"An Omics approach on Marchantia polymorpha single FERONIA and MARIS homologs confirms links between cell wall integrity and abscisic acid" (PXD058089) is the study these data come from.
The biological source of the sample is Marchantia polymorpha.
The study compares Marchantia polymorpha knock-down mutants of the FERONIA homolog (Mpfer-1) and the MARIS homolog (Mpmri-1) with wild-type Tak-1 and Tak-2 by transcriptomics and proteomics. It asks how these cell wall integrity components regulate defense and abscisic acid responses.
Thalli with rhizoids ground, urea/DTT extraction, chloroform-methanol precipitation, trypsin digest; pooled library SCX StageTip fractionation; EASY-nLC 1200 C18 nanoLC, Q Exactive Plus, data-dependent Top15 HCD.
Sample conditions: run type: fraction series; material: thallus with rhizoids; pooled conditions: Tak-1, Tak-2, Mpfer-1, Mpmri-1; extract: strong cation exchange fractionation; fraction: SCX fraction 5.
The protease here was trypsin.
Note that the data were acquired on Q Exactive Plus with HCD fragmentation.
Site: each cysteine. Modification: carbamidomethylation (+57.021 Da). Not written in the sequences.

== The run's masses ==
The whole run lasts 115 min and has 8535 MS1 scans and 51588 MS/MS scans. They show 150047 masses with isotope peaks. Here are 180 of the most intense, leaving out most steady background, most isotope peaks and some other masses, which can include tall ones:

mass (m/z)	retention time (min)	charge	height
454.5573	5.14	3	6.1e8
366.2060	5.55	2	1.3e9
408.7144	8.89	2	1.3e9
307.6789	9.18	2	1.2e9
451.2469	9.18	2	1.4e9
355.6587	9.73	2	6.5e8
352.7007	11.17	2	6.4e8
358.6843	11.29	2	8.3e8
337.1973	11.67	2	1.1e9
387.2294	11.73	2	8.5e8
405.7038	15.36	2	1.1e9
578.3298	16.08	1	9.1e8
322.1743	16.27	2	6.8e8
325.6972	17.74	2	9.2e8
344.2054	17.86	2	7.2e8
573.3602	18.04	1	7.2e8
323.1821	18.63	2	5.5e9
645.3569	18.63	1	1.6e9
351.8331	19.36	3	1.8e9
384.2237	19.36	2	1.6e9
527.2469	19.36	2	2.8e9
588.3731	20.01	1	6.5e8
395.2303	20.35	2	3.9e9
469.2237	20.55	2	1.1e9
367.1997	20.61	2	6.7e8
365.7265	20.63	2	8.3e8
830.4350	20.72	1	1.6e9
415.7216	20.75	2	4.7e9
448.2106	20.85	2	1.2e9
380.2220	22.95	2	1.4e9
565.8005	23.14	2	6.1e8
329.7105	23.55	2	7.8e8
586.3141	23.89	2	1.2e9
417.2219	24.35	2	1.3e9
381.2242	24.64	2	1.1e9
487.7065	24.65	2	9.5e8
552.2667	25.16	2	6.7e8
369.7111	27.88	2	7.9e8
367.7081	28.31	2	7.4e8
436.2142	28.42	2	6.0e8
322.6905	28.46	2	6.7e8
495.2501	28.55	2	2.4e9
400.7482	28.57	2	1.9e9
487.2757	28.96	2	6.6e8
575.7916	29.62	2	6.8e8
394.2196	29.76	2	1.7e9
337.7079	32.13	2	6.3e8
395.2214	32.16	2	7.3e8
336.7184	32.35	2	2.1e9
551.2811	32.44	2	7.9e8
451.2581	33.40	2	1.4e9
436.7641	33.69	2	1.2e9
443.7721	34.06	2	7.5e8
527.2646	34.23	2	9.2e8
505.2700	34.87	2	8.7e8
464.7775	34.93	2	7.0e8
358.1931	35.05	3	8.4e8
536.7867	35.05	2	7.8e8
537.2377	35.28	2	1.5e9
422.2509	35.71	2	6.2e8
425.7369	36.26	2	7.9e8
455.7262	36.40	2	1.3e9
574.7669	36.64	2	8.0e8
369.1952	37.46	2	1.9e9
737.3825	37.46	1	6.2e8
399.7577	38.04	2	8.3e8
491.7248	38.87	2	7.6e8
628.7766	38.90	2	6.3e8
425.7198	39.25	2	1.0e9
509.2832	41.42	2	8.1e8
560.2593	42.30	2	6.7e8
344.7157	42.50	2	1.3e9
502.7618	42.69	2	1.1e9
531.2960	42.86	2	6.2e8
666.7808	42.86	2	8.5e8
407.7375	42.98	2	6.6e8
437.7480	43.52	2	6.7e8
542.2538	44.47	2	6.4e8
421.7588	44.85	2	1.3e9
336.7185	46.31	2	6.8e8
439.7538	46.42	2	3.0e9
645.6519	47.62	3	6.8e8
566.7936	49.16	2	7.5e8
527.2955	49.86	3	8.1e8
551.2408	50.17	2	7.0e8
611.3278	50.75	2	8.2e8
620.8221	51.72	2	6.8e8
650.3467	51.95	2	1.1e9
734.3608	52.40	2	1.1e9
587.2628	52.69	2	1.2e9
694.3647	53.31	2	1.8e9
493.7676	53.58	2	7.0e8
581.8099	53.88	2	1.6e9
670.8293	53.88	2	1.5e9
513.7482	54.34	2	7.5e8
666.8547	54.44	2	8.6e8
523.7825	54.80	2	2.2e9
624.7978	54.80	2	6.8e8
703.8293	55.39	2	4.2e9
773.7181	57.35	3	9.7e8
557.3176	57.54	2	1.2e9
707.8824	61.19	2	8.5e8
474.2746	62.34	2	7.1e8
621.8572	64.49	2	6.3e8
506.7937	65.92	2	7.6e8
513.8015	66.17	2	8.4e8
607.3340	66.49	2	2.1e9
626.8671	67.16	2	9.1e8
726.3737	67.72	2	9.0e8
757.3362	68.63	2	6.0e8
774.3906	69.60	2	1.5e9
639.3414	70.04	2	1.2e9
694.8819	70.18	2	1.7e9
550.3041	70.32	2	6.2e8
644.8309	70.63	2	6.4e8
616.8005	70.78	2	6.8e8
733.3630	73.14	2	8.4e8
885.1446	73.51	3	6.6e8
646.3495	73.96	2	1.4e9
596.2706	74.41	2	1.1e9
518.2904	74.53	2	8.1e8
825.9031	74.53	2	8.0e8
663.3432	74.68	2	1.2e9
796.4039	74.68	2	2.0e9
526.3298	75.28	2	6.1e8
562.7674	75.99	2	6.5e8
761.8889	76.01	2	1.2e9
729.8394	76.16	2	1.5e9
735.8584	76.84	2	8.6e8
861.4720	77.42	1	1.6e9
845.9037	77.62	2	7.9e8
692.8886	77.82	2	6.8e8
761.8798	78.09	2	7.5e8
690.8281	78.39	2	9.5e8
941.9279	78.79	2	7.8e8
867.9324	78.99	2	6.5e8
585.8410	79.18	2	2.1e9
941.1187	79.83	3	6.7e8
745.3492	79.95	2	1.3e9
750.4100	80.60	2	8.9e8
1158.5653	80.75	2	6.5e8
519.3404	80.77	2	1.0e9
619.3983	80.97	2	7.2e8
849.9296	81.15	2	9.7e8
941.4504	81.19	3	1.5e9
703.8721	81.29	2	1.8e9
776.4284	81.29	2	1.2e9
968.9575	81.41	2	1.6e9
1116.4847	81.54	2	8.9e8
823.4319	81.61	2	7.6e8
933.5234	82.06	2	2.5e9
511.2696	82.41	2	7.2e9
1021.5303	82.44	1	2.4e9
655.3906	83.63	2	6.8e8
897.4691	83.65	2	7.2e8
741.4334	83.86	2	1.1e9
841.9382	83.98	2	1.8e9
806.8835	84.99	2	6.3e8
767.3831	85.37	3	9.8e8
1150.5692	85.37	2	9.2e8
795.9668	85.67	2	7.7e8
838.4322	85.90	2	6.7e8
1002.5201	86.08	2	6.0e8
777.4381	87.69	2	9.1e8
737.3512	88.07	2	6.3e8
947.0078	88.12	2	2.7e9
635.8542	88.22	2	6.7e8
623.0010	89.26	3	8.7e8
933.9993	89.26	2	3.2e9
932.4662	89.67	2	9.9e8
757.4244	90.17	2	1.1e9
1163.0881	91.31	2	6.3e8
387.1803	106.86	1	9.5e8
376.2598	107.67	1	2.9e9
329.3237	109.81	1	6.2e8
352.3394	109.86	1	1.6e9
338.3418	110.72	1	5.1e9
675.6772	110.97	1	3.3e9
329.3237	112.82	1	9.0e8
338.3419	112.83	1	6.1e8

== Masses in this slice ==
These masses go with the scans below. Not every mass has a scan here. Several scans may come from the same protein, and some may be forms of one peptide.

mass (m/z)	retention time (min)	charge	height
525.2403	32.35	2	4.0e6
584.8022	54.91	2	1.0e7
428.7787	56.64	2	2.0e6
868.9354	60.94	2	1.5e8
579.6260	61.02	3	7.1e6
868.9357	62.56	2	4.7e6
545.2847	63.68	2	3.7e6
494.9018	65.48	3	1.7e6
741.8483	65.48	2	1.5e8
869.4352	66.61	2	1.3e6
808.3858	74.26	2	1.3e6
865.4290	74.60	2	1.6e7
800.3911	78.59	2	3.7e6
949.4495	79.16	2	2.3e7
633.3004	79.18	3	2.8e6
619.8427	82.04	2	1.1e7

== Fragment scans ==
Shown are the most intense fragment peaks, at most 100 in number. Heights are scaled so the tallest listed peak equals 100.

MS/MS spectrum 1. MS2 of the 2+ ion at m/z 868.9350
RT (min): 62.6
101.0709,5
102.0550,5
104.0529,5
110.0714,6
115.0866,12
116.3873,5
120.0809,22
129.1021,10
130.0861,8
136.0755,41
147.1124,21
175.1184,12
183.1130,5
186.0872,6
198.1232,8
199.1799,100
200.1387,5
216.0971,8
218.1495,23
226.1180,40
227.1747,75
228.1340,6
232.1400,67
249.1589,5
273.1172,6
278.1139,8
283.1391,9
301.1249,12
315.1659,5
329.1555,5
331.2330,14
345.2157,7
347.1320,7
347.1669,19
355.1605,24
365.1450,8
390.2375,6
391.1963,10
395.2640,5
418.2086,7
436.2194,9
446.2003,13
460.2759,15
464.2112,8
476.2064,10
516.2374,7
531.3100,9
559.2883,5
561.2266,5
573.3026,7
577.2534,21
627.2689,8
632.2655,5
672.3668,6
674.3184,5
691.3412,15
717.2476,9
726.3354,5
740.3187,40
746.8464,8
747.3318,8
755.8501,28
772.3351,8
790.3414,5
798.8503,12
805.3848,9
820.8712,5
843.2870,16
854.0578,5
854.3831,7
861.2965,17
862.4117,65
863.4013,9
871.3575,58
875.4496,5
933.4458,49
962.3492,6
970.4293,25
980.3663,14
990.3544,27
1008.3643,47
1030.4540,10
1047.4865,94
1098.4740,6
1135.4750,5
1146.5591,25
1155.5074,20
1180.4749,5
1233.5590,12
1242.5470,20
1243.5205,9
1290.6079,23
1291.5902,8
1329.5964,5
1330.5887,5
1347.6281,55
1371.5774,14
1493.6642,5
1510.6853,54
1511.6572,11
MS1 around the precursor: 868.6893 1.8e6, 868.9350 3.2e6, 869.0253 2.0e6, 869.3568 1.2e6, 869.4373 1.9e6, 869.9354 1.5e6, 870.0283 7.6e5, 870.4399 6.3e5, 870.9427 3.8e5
Putative peptide: IIYGGSVNAGNCAELAK
P(correct): 99%
Alternatives: n/a
From: Triosephosphate isomerase (AXG93_1154s1870, A0A176WT02)
Peak identities:
immonium E	102.0550
y1-H2O	129.1021
y1-NH3	130.0861
immonium Y	136.0755
y1	147.1124
int NA	186.0872
a2	199.1799
y2-H2O	200.1387
y2	218.1495
b2	227.1747
int YGG	278.1139
y3	331.2330
int YGGS	365.1450
b3	390.2375
int IYGG	391.1963
y4	460.2759
y5	531.3100
b6-H2O	573.3026
b7-H2O	672.3668
y14^2+	674.3184
y6	691.3412
y15-H2O^2+	746.8464
y15-NH3^2+	747.3318
y15^2+	755.8501
y7	805.3848
y8	862.4117
y9	933.4458
y10-NH3	1030.4540
y10	1047.4865
y11	1146.5591
y13	1290.6079
y14	1347.6281
y15-NH3	1493.6642
y15	1510.6853

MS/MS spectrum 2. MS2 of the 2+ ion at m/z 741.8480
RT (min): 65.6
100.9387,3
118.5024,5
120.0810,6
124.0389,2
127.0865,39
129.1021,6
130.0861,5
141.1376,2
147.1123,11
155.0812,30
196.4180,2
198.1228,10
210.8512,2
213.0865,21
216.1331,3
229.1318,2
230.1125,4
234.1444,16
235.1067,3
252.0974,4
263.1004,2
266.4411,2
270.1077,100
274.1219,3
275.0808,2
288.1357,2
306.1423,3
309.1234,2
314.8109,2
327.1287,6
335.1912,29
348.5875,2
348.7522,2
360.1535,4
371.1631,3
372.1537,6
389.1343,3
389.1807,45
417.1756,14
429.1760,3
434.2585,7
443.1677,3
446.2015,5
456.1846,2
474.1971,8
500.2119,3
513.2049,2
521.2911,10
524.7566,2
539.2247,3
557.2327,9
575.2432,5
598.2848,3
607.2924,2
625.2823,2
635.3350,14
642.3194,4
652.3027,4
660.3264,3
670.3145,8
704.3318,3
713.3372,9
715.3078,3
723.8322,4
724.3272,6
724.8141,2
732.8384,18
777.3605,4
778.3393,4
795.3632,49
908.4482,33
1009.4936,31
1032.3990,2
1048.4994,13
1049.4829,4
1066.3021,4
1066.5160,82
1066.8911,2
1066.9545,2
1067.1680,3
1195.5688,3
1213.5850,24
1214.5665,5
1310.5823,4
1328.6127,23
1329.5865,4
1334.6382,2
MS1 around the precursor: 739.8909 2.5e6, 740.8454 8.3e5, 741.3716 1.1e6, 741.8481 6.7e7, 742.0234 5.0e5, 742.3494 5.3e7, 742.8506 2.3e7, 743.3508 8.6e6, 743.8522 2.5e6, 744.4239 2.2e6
Putative peptide: GPDFGTICNSVTSK
P(correct): 99%
Alternatives: n/a
From: Triosephosphate isomerase (AXG93_1154s1870, A0A176WT02)
Peak identities:
immonium F	120.0810
a2	127.0865
y1-H2O	129.1021
y1-NH3	130.0861
y1	147.1123
b2	155.0812
int PD	213.0865
y2-H2O	216.1331
y2	234.1444
int DF-CO	235.1067
b3-H2O	252.0974
int DF	263.1004
b3	270.1077
int IC	274.1219
int CN	275.0808
int FGT-H2O	288.1357
int FGT	306.1423
y3	335.1912
int PDF	360.1535
y7-H2O^2+	389.1807
b4	417.1756
y4	434.2585
a5	446.2015
b5-H2O	456.1846
b5	474.1971
y5	521.2911
y10-H2O^2+	524.7566
b6-H2O	557.2327
b6	575.2432
y11-H2O^2+	598.2848
y11^2+	607.2924
y6	635.3350
b7-H2O	670.3145
y13-H2O^2+	704.3318
y13^2+	713.3372
prec-H2O^2+	732.8384
y7-H2O	777.3605
y7-NH3	778.3393
y7	795.3632
y8	908.4482
y9	1009.4936
b10-NH3	1032.3990
y10-H2O	1048.4994
y10-NH3	1049.4829
y10	1066.5160
y11-H2O	1195.5688
y11	1213.5850
y12	1328.6127

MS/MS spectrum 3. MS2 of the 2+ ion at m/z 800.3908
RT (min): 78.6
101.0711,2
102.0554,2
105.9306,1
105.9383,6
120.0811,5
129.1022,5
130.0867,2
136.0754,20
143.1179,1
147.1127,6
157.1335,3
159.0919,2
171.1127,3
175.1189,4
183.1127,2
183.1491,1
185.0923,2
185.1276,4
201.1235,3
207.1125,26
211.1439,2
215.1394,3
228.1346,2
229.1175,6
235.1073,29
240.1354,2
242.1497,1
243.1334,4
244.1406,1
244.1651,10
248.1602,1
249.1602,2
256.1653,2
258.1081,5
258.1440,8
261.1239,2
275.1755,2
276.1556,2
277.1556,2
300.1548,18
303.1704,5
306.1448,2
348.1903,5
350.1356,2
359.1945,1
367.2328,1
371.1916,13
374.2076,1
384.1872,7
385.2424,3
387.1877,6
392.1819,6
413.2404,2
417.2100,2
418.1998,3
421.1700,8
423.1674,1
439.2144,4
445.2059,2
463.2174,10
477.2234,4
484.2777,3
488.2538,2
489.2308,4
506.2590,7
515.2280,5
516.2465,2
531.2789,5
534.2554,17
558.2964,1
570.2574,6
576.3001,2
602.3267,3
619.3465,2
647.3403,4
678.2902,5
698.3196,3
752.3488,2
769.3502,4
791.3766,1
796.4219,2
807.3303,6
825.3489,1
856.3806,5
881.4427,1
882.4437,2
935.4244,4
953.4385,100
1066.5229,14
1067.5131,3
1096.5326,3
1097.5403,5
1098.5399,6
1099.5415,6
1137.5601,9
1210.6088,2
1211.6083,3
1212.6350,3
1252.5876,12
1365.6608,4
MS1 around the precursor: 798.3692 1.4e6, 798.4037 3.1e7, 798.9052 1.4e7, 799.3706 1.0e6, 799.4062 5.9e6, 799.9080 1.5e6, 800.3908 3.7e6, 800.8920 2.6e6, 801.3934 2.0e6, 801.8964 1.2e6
Putative peptide: AYLDALPSAQMYEK
P(correct): 99%
Alternatives: n/a
From: peptidylprolyl isomerase (AXG93_2210s1150, A0A176VY03)
Peak identities:
immonium Q	101.0711
immonium E	102.0554
y1-H2O	129.1022
y1-NH3	130.0867
immonium Y	136.0754
y1	147.1127
int AL-CO	157.1335
int LP-CO	183.1491
int PS	185.0923
int AL	185.1276
int LD-CO	201.1235
a2	207.1125
int LP	211.1439
int LD	229.1175
b2	235.1073
int YL-CO	249.1602
y2-H2O	258.1440
y2	276.1556
int YL	277.1556
int LDA	300.1548
b3	348.1903
int PSAQ	384.1872
int YLD	392.1819
int LDAL	413.2404
int QMY	423.1674
y3	439.2144
b4-H2O	445.2059
b4	463.2174
y8^2+	477.2234
a5	506.2590
int PSAQM	515.2280
b5-H2O	516.2465
b5	534.2554
y4	570.2574
a6	619.3465
b6	647.3403
int PSAQMY	678.2902
y5	698.3196
y6	769.3502
prec-H2O^2+	791.3766
y7	856.3806
y8-H2O	935.4244
y8	953.4385
y9	1066.5229
y10	1137.5601
y11	1252.5876
y12	1365.6608

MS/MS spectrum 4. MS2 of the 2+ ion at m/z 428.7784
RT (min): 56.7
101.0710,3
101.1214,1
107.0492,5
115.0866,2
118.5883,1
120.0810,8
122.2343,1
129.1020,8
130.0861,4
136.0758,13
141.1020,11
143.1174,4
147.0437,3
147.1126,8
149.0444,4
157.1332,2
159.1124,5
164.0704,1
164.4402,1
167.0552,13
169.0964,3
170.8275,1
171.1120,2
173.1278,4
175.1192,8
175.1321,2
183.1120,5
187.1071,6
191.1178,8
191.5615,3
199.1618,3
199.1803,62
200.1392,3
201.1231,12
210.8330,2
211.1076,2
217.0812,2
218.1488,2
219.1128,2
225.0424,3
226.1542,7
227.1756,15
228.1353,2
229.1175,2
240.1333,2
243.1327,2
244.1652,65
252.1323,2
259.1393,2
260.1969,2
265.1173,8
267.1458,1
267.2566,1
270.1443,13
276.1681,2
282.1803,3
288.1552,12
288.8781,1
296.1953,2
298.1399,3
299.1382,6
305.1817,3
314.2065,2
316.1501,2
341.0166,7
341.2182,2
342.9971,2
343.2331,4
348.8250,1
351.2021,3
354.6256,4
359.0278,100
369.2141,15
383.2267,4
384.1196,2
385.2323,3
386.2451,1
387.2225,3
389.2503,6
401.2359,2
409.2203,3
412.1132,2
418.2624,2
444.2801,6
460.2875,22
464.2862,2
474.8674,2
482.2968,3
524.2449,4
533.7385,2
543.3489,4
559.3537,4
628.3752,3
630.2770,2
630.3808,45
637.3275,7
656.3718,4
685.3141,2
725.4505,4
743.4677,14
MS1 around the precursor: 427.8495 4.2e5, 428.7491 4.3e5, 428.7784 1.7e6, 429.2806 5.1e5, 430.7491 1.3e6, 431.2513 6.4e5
Putative peptide: ILSVTVPK
P(correct): 99%
Alternatives: n/a
From: peptidylprolyl isomerase (AXG93_2210s1150, A0A176VY03)
Peak identities:
y1-H2O	129.1020
y1-NH3	130.0861
y1	147.1126
a2	199.1803
y2-H2O	226.1542
b2	227.1756
y2	244.1652
int SVT-H2O	270.1443
int SVT	288.1552
b3-H2O	296.1953
b3	314.2065
y3	343.2331
int SVTV	387.2225
int LSVT	401.2359
y4	444.2801
y5	543.3489
y6	630.3808
y7-H2O	725.4505
y7	743.4677

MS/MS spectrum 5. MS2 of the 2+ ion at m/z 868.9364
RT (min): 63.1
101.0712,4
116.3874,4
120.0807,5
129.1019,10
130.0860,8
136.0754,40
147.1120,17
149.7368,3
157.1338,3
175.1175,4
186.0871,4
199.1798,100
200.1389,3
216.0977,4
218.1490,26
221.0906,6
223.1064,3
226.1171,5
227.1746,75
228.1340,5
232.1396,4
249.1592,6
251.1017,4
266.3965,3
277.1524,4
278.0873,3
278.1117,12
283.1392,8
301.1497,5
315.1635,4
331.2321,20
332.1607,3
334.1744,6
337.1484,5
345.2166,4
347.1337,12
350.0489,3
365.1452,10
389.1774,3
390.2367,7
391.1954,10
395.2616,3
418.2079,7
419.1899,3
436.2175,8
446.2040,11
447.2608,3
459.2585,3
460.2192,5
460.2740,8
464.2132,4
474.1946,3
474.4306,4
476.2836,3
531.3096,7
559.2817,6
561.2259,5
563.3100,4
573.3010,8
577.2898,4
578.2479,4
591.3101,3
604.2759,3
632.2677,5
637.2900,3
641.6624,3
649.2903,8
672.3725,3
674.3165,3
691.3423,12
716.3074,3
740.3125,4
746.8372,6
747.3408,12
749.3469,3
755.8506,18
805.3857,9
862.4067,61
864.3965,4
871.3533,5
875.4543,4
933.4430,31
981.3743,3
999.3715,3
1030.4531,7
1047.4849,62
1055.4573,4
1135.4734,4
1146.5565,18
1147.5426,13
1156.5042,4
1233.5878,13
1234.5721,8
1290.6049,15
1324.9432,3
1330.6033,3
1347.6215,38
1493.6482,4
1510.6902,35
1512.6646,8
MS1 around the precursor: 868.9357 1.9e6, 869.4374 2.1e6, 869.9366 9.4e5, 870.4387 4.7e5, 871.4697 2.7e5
Same precursor as scan 1. Shared peaks include scan 1's y9, y10, y11, y13, y14, y14^2+, y15 and y15^2+.
Putative peptide: IIYGGSVNAGNCAELAK
P(correct): 99%
Alternatives: n/a
From: Triosephosphate isomerase (AXG93_1154s1870, A0A176WT02)
Peak identities:
y1-H2O	129.1019
y1-NH3	130.0860
immonium Y	136.0754
y1	147.1120
int NA	186.0871
a2	199.1798
y2-H2O	200.1389
y2	218.1490
int YG	221.0906
b2	227.1746
int IY-CO	249.1592
int IY	277.1524
int YGG	278.1117
int SVN-H2O	283.1392
int SVN	301.1497
y3	331.2321
int IYG	334.1744
int YGGS	365.1452
b3	390.2367
int IYGG	391.1954
b4	447.2608
y4	460.2740
y5	531.3096
b6-H2O	573.3010
b6	591.3101
y13-NH3^2+	637.2900
b7-H2O	672.3725
y14^2+	674.3165
y6	691.3423
y15-H2O^2+	746.8372
y15-NH3^2+	747.3408
y15^2+	755.8506
y7	805.3857
y8	862.4067
b9	875.4543
y9	933.4430
y10-NH3	1030.4531
y10	1047.4849
y11	1146.5565
y12	1233.5878
y13	1290.6049
y14-NH3	1330.6033
y14	1347.6215
y15-NH3	1493.6482
y15	1510.6902

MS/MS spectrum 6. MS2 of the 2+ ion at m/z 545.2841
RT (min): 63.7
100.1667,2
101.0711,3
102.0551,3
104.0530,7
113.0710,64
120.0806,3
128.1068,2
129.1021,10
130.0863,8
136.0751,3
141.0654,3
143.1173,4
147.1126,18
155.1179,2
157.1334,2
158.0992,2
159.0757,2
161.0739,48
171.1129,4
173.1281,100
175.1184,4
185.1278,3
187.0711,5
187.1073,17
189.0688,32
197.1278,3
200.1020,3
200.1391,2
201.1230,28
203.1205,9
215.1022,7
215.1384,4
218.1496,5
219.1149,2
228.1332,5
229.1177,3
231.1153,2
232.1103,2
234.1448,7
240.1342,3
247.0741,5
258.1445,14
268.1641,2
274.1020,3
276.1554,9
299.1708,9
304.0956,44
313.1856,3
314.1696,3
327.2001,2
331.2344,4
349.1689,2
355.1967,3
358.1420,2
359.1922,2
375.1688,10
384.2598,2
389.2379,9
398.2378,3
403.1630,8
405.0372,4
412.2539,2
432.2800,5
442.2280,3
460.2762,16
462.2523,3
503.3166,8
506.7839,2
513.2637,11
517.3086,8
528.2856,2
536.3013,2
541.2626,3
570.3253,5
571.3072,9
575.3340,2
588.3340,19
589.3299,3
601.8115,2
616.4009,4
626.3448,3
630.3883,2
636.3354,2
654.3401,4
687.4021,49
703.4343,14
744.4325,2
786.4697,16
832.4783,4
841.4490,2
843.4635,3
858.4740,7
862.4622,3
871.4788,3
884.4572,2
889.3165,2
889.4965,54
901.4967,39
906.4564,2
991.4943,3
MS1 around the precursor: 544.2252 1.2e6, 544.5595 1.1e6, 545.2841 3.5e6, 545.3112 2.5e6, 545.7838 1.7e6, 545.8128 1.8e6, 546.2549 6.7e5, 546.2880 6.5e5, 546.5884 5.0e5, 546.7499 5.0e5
Putative peptide: GMDVVQAIEK
P(correct): 99%
Alternatives: n/a
From: peptidylprolyl isomerase (AXG93_2210s1150, A0A176VY03)
Peak identities:
immonium Q	101.0711
immonium E	102.0551
immonium M	104.0530
y1-H2O	129.1021
y1-NH3	130.0863
y1	147.1126
a2	161.0739
b2	189.0688
y2-H2O	258.1445
y2	276.1554
int VQA	299.1708
b3	304.0956
int QAI	313.1856
int DVV	314.1696
int VVQ	327.2001
a4	375.1688
y3	389.2379
int VVQA	398.2378
b4	403.1630
int VQAI	412.2539
int DVVQ	442.2280
y4	460.2762
y5-H2O	570.3253
y5-NH3	571.3072
y5	588.3340
y6	687.4021
y7	786.4697
y8	901.4967

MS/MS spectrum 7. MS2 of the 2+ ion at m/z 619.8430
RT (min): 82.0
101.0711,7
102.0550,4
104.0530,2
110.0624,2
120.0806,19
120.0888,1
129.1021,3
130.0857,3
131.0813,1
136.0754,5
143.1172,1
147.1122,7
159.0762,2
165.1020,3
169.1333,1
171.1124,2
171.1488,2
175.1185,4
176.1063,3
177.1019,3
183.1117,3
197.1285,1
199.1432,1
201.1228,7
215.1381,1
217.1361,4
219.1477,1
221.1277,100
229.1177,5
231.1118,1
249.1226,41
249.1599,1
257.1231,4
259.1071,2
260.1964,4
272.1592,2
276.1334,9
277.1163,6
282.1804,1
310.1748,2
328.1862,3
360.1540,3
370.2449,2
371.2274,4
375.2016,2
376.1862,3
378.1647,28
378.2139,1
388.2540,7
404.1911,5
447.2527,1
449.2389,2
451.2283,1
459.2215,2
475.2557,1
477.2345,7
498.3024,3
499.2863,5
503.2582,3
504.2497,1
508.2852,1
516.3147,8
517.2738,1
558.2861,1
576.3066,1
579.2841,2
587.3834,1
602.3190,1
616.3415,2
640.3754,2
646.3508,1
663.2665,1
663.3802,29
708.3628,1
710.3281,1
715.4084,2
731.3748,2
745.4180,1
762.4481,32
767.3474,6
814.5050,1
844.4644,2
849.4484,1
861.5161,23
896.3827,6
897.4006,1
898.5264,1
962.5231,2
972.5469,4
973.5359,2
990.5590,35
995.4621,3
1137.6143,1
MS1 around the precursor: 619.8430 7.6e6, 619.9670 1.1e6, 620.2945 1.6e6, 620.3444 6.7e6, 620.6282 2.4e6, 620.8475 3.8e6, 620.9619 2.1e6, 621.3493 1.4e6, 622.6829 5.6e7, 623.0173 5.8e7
Putative peptide: TFEVVFQQLK
P(correct): 99%
Alternatives: n/a
From: Triosephosphate isomerase (AXG93_1154s1870, A0A176WT02)
Peak identities:
immonium Q	101.0711
immonium E	102.0550
immonium F	120.0806
y1-H2O	129.1021
y1-NH3	130.0857
y1	147.1122
int VV-CO	171.1488
int VV	199.1432
int EV-CO	201.1228
a2	221.1277
int EV	229.1177
b2-H2O	231.1118
b2	249.1226
int QQ	257.1231
int FE-H2O	259.1071
y2	260.1964
int FQ	276.1334
int FE	277.1163
int EVV-H2O	310.1748
int EVV	328.1862
b3-H2O	360.1540
y3-H2O	370.2449
y3-NH3	371.2274
int VFQ	375.2016
int FEV	376.1862
b3	378.1647
y3	388.2540
int FQQ	404.1911
a4	449.2389
b4-H2O	459.2215
int FEVV	475.2557
b4	477.2345
y4-H2O	498.3024
y4-NH3	499.2863
int VFQQ	503.2582
y4	516.3147
int FQQL	517.2738
b5-H2O	558.2861
b5	576.3066
y5-NH3	646.3508
y5	663.3802
y6-NH3	745.4180
y6	762.4481
y7	861.5161
y8-H2O	972.5469
y8-NH3	973.5359
y8	990.5590
Likely co-fragmented peptide: SAENSLYVVEGMQFER, 3+, precursor 620.29. Ions: b2 159.0762, y1 175.1185, y3 451.2283, y4 579.2841, y5 710.3281, y6 767.3474, y8 995.4621

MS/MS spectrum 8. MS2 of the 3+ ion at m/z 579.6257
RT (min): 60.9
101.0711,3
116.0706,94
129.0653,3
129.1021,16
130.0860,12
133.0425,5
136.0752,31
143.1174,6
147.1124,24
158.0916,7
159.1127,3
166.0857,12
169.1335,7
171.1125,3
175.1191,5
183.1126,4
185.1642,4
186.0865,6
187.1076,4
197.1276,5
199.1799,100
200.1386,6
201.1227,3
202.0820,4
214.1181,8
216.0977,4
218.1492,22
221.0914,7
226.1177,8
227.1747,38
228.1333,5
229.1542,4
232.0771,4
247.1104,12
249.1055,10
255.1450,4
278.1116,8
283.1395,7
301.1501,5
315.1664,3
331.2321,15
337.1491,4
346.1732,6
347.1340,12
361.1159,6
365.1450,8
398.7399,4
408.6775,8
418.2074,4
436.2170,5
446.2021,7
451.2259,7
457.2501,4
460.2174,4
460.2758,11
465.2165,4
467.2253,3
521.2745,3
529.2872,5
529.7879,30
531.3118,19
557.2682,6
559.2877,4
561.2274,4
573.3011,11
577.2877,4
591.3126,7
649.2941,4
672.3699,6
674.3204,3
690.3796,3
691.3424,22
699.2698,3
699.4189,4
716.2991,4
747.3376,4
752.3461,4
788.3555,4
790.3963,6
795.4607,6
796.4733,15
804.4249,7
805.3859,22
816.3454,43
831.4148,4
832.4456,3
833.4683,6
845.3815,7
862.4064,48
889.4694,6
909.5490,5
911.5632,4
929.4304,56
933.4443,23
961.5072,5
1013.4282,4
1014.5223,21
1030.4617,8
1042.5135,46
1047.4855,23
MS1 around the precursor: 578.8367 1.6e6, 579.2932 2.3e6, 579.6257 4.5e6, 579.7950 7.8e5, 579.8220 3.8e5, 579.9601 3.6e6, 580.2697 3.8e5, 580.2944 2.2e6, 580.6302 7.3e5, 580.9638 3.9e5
Same neutral mass as scan 1, at another charge, but 2 min earlier. Shared peaks include scan 1's y4, y5, y6, y7, y8, y9, y10 and y14^2+.
Putative peptide: IIYGGSVNAGNCAELAK
P(correct): 99%
Alternatives: n/a
From: Triosephosphate isomerase (AXG93_1154s1870, A0A176WT02)
Peak identities:
int AG-CO	101.0711
int AG	129.0653
y1-H2O	129.1021
y1-NH3	130.0860
immonium C(cam)	133.0425
immonium Y	136.0752
y1	147.1124
int NA-CO	158.0916
int SV-CO	159.1127
int NA	186.0865
int SV	187.1076
a2	199.1799
y2-H2O	200.1386
y2-NH3	201.1227
int GGS	202.0820
int VN	214.1181
y2	218.1492
int YG	221.0914
b2	227.1747
int YGG	278.1116
int SVN-H2O	283.1395
int SVN	301.1501
y3	331.2321
y6^2+	346.1732
int CAE	361.1159
int YGGS	365.1450
y4	460.2758
y9^2+	467.2253
y5	531.3118
b6-H2O	573.3011
b6	591.3126
b7-H2O	672.3699
y14^2+	674.3204
b7	690.3796
y6	691.3424
y15-NH3^2+	747.3376
y7-NH3	788.3555
b8	804.4249
y7	805.3859
y8-NH3	845.3815
y8	862.4064
y9	933.4443
y10-NH3	1030.4617
y10	1047.4855

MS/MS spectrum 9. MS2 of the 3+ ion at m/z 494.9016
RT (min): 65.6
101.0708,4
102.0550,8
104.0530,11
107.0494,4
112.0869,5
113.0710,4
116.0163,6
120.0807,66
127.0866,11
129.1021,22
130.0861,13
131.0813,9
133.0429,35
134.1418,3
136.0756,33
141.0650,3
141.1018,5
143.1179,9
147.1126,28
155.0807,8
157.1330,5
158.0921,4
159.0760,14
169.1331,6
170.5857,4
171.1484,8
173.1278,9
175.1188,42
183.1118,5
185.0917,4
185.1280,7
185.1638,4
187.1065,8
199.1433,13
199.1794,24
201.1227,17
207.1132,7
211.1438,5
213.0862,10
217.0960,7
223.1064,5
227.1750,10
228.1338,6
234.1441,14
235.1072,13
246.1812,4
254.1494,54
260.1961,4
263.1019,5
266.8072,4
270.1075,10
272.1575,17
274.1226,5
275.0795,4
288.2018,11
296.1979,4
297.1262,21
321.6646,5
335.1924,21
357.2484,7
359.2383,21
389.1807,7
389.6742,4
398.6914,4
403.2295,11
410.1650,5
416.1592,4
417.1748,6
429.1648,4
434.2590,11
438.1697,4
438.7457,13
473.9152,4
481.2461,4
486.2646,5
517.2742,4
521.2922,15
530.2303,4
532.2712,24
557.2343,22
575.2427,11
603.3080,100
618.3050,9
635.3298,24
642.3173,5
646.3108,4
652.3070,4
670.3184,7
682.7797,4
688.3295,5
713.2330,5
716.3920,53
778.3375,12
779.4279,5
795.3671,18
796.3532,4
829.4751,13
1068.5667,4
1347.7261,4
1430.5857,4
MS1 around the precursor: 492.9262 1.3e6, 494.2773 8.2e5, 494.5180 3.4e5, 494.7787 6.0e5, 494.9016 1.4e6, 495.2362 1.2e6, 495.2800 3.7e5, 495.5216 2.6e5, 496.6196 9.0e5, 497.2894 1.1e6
Same neutral mass as scan 2, at another charge and at about the same time. Shared peaks include that scan's b6, y1, y2, y3, y4, y5, y6 and y7.
Putative peptide: GPDFGTICNSVTSK
P(correct): 99%
Alternatives: n/a
From: Triosephosphate isomerase (AXG93_1154s1870, A0A176WT02)
Peak identities:
immonium F	120.0807
a2	127.0866
y1-H2O	129.1021
y1-NH3	130.0861
immonium C(cam)	133.0429
y1	147.1126
b2	155.0807
y2	234.1441
int GTI-H2O	254.1494
b3	270.1075
int GTI	272.1575
y3	335.1924
y7-H2O^2+	389.1807
y7-NH3^2+	389.6742
b4	417.1748
y4	434.2590
y5	521.2922
b6-H2O	557.2343
b6	575.2427
y6-NH3	618.3050
y6	635.3298
b7-H2O	670.3184
b7	688.3295
y7-NH3	778.3375
y7	795.3671

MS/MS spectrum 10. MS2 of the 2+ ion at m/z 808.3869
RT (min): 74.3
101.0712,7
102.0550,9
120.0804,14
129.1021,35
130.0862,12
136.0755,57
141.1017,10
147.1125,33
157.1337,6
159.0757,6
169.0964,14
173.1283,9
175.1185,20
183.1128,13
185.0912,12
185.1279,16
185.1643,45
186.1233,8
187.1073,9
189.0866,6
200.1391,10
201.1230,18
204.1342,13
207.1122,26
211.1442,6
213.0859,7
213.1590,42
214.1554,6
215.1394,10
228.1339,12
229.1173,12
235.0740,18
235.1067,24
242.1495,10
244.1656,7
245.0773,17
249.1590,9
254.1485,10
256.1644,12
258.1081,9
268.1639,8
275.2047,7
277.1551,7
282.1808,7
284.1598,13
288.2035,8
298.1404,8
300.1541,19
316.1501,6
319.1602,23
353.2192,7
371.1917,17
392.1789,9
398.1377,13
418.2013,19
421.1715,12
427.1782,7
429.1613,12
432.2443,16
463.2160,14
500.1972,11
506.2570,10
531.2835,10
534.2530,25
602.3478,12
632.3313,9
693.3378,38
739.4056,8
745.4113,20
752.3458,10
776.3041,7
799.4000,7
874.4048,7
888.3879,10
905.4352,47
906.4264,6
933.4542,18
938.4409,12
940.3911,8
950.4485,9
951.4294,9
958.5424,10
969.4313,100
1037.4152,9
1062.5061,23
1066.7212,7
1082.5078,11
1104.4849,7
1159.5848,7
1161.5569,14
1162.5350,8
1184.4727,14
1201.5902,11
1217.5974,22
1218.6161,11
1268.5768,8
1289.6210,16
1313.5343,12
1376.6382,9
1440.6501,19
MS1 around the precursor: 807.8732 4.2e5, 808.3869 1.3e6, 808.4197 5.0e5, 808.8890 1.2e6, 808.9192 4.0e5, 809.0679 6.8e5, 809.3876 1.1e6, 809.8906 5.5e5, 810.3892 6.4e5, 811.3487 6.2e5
Relative to scan 3, the neutral mass is about 15.99 Da heavier. The peaks in common include that scan's b2, b4, b5 and y1. Moved by the same mass: scan 3's y8 to 969.4313, y9 to 1082.5078, y11 to 1268.5768.
Putative peptide: AYLDALPSAQM(+15.99)YEK
P(correct): 90%
Alternatives: n/a
From: peptidylprolyl isomerase (AXG93_2210s1150, A0A176VY03)
Peak identities:
immonium Q	101.0712
immonium E	102.0550
y1-H2O	129.1021
y1-NH3	130.0862
immonium Y	136.0755
y1	147.1125
a2	207.1122
b2	235.1067
int ALP	282.1808
int LDA	300.1541
int YLD	392.1789
b4	463.2160
a5	506.2570
b5	534.2530
y8-CH4SO	905.4352
y8	969.4313
y9	1082.5078
y11	1268.5768

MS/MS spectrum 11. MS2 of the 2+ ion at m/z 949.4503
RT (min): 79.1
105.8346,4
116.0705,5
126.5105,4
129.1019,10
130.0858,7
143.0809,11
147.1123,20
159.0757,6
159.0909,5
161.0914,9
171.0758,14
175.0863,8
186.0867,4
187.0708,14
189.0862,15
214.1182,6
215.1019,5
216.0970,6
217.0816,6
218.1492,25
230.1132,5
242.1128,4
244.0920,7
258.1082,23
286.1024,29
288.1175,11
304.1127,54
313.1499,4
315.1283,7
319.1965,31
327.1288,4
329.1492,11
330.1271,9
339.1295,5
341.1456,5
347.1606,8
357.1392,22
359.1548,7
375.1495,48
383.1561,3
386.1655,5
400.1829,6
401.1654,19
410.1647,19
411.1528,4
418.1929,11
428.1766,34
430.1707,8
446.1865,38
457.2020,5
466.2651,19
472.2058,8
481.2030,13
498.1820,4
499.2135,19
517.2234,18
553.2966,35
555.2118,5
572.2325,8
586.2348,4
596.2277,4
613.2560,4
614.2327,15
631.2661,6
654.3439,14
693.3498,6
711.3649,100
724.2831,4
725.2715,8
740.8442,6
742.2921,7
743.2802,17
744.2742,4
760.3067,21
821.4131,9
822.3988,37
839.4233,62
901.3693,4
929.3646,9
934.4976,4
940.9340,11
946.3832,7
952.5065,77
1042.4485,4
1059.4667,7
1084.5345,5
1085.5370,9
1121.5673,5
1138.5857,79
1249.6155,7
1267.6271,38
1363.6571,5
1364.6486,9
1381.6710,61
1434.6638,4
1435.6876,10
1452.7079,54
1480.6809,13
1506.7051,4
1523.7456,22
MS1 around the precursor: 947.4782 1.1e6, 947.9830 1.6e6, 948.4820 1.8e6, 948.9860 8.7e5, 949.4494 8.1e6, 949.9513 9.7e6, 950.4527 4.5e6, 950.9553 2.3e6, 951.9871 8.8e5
Putative peptide: STDAAANEWLQGTSFTAK
P(correct): 99%
Alternatives: n/a
From: Translocon-associated protein subunit alpha (AXG93_2752s2200, A0A176VUV7)
Peak identities:
y1-H2O	129.1019
y1-NH3	130.0858
int AA	143.0809
y1	147.1123
int GT	159.0757
immonium W	159.0909
a2	161.0914
b2-H2O	171.0758
int AN	186.0867
int DA	187.0708
b2	189.0862
int AAA	214.1182
int NE-CO	216.0970
int TD	217.0816
y2	218.1492
int NE	244.0920
int DAA	258.1082
b3-H2O	286.1024
int TDA	288.1175
b3	304.1127
int ANE	315.1283
y3	319.1965
b4-H2O	357.1392
int TDAA	359.1548
b4	375.1495
int AANE	386.1655
a5	418.1929
b5-H2O	428.1766
int NEW	430.1707
b5	446.1865
y4	466.2651
b6-H2O	499.2135
b6	517.2234
y5	553.2966
b7-H2O	613.2560
b7	631.2661
y6	654.3439
y7-H2O	693.3498
y7	711.3649
b8-H2O	742.2921
b8-NH3	743.2802
b8	760.3067
y8-H2O	821.4131
y8-NH3	822.3988
y8	839.4233
b9-NH3	929.3646
y9-H2O	934.4976
prec-NH3^2+	940.9340
b9	946.3832
y9	952.5065
b10-NH3	1042.4485
b10	1059.4667
y10-NH3	1121.5673
y10	1138.5857
y11-H2O	1249.6155
y11	1267.6271
y12-H2O	1363.6571
y12-NH3	1364.6486
y12	1381.6710
y13-NH3	1435.6876
y13	1452.7079
y14-NH3	1506.7051
y14	1523.7456

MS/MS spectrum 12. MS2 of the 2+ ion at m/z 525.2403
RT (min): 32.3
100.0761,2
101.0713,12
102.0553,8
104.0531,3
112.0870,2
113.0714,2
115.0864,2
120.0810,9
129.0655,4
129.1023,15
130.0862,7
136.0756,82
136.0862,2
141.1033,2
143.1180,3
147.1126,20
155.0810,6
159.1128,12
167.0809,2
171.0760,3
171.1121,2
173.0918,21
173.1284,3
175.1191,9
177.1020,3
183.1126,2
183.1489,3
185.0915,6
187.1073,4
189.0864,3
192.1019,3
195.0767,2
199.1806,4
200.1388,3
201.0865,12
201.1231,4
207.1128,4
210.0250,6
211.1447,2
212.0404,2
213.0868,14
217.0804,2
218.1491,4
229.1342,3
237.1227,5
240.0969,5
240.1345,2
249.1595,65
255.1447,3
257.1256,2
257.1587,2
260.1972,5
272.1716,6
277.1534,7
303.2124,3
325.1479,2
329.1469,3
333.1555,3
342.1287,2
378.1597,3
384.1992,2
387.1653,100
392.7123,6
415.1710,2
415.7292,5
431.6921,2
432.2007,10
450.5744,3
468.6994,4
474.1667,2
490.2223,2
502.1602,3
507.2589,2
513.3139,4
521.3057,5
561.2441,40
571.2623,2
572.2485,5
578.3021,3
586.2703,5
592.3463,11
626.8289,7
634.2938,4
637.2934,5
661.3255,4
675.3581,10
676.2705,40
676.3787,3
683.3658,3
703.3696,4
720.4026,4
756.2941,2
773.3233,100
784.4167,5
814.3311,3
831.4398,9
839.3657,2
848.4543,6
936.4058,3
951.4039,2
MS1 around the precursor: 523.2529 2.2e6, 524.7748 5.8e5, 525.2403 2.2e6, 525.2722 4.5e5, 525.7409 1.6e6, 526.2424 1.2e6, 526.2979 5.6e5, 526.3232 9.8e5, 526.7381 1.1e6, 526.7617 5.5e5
Putative peptide: LYPDECPR
P(correct): 99%
Alternatives: n/a
From: peptidylprolyl isomerase (AXG93_2210s1150, A0A176VY03)
Peak identities:
immonium E	102.0553
immonium R-NH3	112.0870
immonium Y	136.0756
y1	175.1191
int PD-CO	185.0915
int PD	213.0868
a2	249.1595
y2-NH3	255.1447
y2	272.1716
b2	277.1534
int PDE	342.1287
y6-H2O^2+	378.1597
y6^2+	387.1653
y3-NH3	415.1710
y3	432.2007
y7^2+	468.6994
int PDEC	502.1602
y4	561.2441
y5	676.2705
y6-NH3	756.2941
y6	773.3233

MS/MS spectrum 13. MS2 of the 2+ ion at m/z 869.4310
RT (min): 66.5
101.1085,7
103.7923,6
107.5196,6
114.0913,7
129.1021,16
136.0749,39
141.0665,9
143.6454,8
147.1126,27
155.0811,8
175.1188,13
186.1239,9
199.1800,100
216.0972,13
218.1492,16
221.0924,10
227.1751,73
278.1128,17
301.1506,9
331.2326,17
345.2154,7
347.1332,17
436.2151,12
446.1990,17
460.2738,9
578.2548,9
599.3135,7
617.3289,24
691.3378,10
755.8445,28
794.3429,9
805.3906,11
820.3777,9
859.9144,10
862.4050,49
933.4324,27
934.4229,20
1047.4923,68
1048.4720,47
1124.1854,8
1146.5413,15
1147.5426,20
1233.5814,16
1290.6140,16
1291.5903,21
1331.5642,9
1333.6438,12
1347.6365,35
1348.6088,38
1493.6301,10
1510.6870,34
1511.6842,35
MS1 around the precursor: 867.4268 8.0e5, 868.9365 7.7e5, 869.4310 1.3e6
Putative peptide: IIYGGSVNAGNCAELAK isolated at M+1
P(correct): 65%
Alternatives: IIYGGSVN(+0.98)AGNCAELAK, 20%; none of these, 15%
Deamidation and a 13C precursor both add about 1 Da.
From: Triosephosphate isomerase (AXG93_1154s1870, A0A176WT02)
Peak identities (first sequence):
y1-H2O	129.1021
immonium Y	136.0749
y1	147.1126
a2	199.1800
y2	218.1492
int YG	221.0924
b2	227.1751
int YGG	278.1128
int SVN	301.1506
y3	331.2326
y4	460.2738
y6	691.3378
y15^2+	755.8445
y7	805.3906
prec-H2O^2+	859.9144
y8	862.4050
y9	933.4324
y10	1047.4923
y11	1146.5413
y11 isotope	1147.5426
y12	1233.5814
y13	1290.6140
y14	1347.6365
y15	1510.6870
y15 isotope	1511.6842

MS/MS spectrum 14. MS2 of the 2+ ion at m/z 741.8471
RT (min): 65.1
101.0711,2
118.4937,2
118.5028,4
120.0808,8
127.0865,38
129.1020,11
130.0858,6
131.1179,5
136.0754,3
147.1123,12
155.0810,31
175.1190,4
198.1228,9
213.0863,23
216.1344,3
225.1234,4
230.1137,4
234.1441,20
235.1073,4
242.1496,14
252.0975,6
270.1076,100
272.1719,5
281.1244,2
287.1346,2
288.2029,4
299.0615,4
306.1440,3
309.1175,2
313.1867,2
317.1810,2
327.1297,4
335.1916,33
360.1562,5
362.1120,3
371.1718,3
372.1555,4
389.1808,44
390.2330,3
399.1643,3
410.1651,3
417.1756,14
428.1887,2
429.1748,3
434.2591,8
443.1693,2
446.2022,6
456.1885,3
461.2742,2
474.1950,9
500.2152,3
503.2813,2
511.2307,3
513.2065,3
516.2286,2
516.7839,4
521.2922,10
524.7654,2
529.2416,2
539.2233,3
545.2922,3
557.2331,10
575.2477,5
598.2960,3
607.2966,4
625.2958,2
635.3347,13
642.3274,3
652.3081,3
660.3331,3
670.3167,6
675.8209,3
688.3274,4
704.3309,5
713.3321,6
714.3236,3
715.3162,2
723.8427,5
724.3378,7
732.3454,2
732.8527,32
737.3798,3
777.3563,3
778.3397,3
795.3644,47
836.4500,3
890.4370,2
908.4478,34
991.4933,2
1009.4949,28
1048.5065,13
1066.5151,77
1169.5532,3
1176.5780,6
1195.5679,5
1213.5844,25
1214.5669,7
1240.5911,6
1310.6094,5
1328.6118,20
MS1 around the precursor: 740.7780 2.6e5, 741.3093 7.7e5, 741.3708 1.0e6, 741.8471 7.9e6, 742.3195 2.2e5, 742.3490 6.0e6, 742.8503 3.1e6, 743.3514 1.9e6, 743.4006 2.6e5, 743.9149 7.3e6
The same precursor as scan 2. Recurring here: that scan's y7, y8, y9, y10, y11, y11^2+, y12 and y13^2+.
Putative peptide: GPDFGTICNSVTSK
P(correct): 99%
Alternatives: n/a
From: Triosephosphate isomerase (AXG93_1154s1870, A0A176WT02)
Peak identities:
immonium F	120.0808
a2	127.0865
y1-H2O	129.1020
y1-NH3	130.0858
y1	147.1123
b2	155.0810
int PD	213.0863
y2-H2O	216.1344
y2	234.1441
b3-H2O	252.0975
b3	270.1076
int FGT	306.1440
y3-H2O	317.1810
y3	335.1916
int PDF	360.1562
int CNS	362.1120
y7-H2O^2+	389.1808
b4-H2O	399.1643
b4	417.1756
y4	434.2591
a5	446.2022
b5-H2O	456.1885
b5	474.1950
y5-H2O	503.2813
y5	521.2922
b6-H2O	557.2331
b6	575.2477
y11-H2O^2+	598.2960
y11^2+	607.2966
y6	635.3347
a7	660.3331
b7-H2O	670.3167
b7	688.3274
y13-H2O^2+	704.3309
y13^2+	713.3321
y7-H2O	777.3563
y7-NH3	778.3397
y7	795.3644
y8-H2O	890.4370
y8	908.4478
y9-H2O	991.4933
y9	1009.4949
y10-H2O	1048.5065
y10	1066.5151
y11-H2O	1195.5679
y11	1213.5844
y12-H2O	1310.6094
y12	1328.6118

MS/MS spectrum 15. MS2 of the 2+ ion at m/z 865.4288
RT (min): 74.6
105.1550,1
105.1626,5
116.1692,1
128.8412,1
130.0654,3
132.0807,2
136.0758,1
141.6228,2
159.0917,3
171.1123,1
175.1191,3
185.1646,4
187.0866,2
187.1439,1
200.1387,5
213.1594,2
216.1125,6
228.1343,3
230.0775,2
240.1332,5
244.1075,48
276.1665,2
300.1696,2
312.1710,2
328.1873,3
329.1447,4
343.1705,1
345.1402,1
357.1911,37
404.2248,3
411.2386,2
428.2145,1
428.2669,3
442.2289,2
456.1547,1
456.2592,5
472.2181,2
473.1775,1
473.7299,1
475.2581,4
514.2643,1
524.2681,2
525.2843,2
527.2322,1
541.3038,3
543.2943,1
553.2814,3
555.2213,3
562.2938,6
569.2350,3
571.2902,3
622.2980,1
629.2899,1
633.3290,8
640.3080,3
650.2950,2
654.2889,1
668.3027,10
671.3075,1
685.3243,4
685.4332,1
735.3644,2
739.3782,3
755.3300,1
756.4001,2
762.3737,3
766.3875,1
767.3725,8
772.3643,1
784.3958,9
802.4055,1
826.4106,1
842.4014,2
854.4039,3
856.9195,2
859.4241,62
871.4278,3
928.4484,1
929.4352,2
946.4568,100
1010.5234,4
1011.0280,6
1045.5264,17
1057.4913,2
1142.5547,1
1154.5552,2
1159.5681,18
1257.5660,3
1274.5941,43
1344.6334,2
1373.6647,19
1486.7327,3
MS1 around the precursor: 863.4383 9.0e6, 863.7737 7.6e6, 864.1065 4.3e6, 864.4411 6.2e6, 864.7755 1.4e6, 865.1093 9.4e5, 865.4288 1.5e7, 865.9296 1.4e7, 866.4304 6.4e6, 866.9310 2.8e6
Putative peptide: GWLVDNVSPEASAQTR
P(correct): 99%
Alternatives: n/a
From: Triosephosphate isomerase (AXG93_1154s1870, A0A176WT02)
Peak identities:
immonium W	159.0917
y1	175.1191
int LV-CO	185.1646
int LV	213.1594
a2	216.1125
int DN	230.0775
b2	244.1075
y2	276.1665
int WL	300.1696
int LVD	328.1873
int VDN	329.1447
b3	357.1911
y3	404.2248
int VDNV	428.2145
a4	428.2669
int LVDN	442.2289
b4	456.2592
y9^2+	473.7299
y4	475.2581
y10-H2O^2+	514.2643
a5	543.2943
b5-H2O	553.2814
y5	562.2938
b5	571.2902
y12-NH3^2+	629.2899
y6	633.3290
b6-NH3	668.3027
b6	685.3243
y14-NH3^2+	735.3644
a7	756.4001
y7	762.3737
b7-H2O	766.3875
b7-NH3	767.3725
b7	784.3958
y8-NH3	842.4014
b8-NH3	854.4039
prec-NH3^2+	856.9195
y8	859.4241
b8	871.4278
y9-H2O	928.4484
y9-NH3	929.4352
y9	946.4568
y10	1045.5264
y11	1159.5681
y12-NH3	1257.5660
y12	1274.5941
y13	1373.6647
y14	1486.7327

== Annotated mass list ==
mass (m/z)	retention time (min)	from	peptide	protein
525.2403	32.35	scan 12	LYPDECPR	peptidylprolyl isomerase (A0A176VY03)
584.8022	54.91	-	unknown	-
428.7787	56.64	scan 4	ILSVTVPK	peptidylprolyl isomerase (A0A176VY03)
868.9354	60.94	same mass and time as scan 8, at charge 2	IIYGGSVNAGNCAELAK	Triosephosphate isomerase (A0A176WT02)
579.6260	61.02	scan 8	IIYGGSVNAGNCAELAK	Triosephosphate isomerase (A0A176WT02)
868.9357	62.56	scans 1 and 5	IIYGGSVNAGNCAELAK	Triosephosphate isomerase (A0A176WT02)
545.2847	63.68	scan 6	GMDVVQAIEK	peptidylprolyl isomerase (A0A176VY03)
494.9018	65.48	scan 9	GPDFGTICNSVTSK	Triosephosphate isomerase (A0A176WT02)
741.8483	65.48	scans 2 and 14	GPDFGTICNSVTSK	Triosephosphate isomerase (A0A176WT02)
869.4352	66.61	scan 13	IIYGGSVNAGNCAELAK isolated at M+1 (uncertain)	Triosephosphate isomerase (A0A176WT02)
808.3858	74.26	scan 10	AYLDALPSAQM(+15.99)YEK	peptidylprolyl isomerase (A0A176VY03)
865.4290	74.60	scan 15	GWLVDNVSPEASAQTR	Triosephosphate isomerase (A0A176WT02)
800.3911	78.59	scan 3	AYLDALPSAQMYEK	peptidylprolyl isomerase (A0A176VY03)
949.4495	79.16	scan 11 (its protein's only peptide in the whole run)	STDAAANEWLQGTSFTAK	Translocon-associated protein subunit alpha (A0A176VUV7) (rests on one peptide)
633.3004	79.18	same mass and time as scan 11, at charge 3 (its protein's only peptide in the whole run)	STDAAANEWLQGTSFTAK	Translocon-associated protein subunit alpha (A0A176VUV7) (rests on one peptide)
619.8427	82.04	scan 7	TFEVVFQQLK	Triosephosphate isomerase (A0A176WT02)

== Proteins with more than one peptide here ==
- Scans 1, 2, 5, 7, 8, 9, 13, 14 and 15: 4 peptides of Triosephosphate isomerase (AXG93_1154s1870, A0A176WT02). These scans cover residues 228-237, 279-311 and 327-340 of its 344 residues.
- Scans 3, 4, 6, 10 and 12: 4 peptides of peptidylprolyl isomerase (AXG93_2210s1150, A0A176VY03). These scans cover residues 28-41, 461-468, 569-578 and 593-600 of its 601 residues.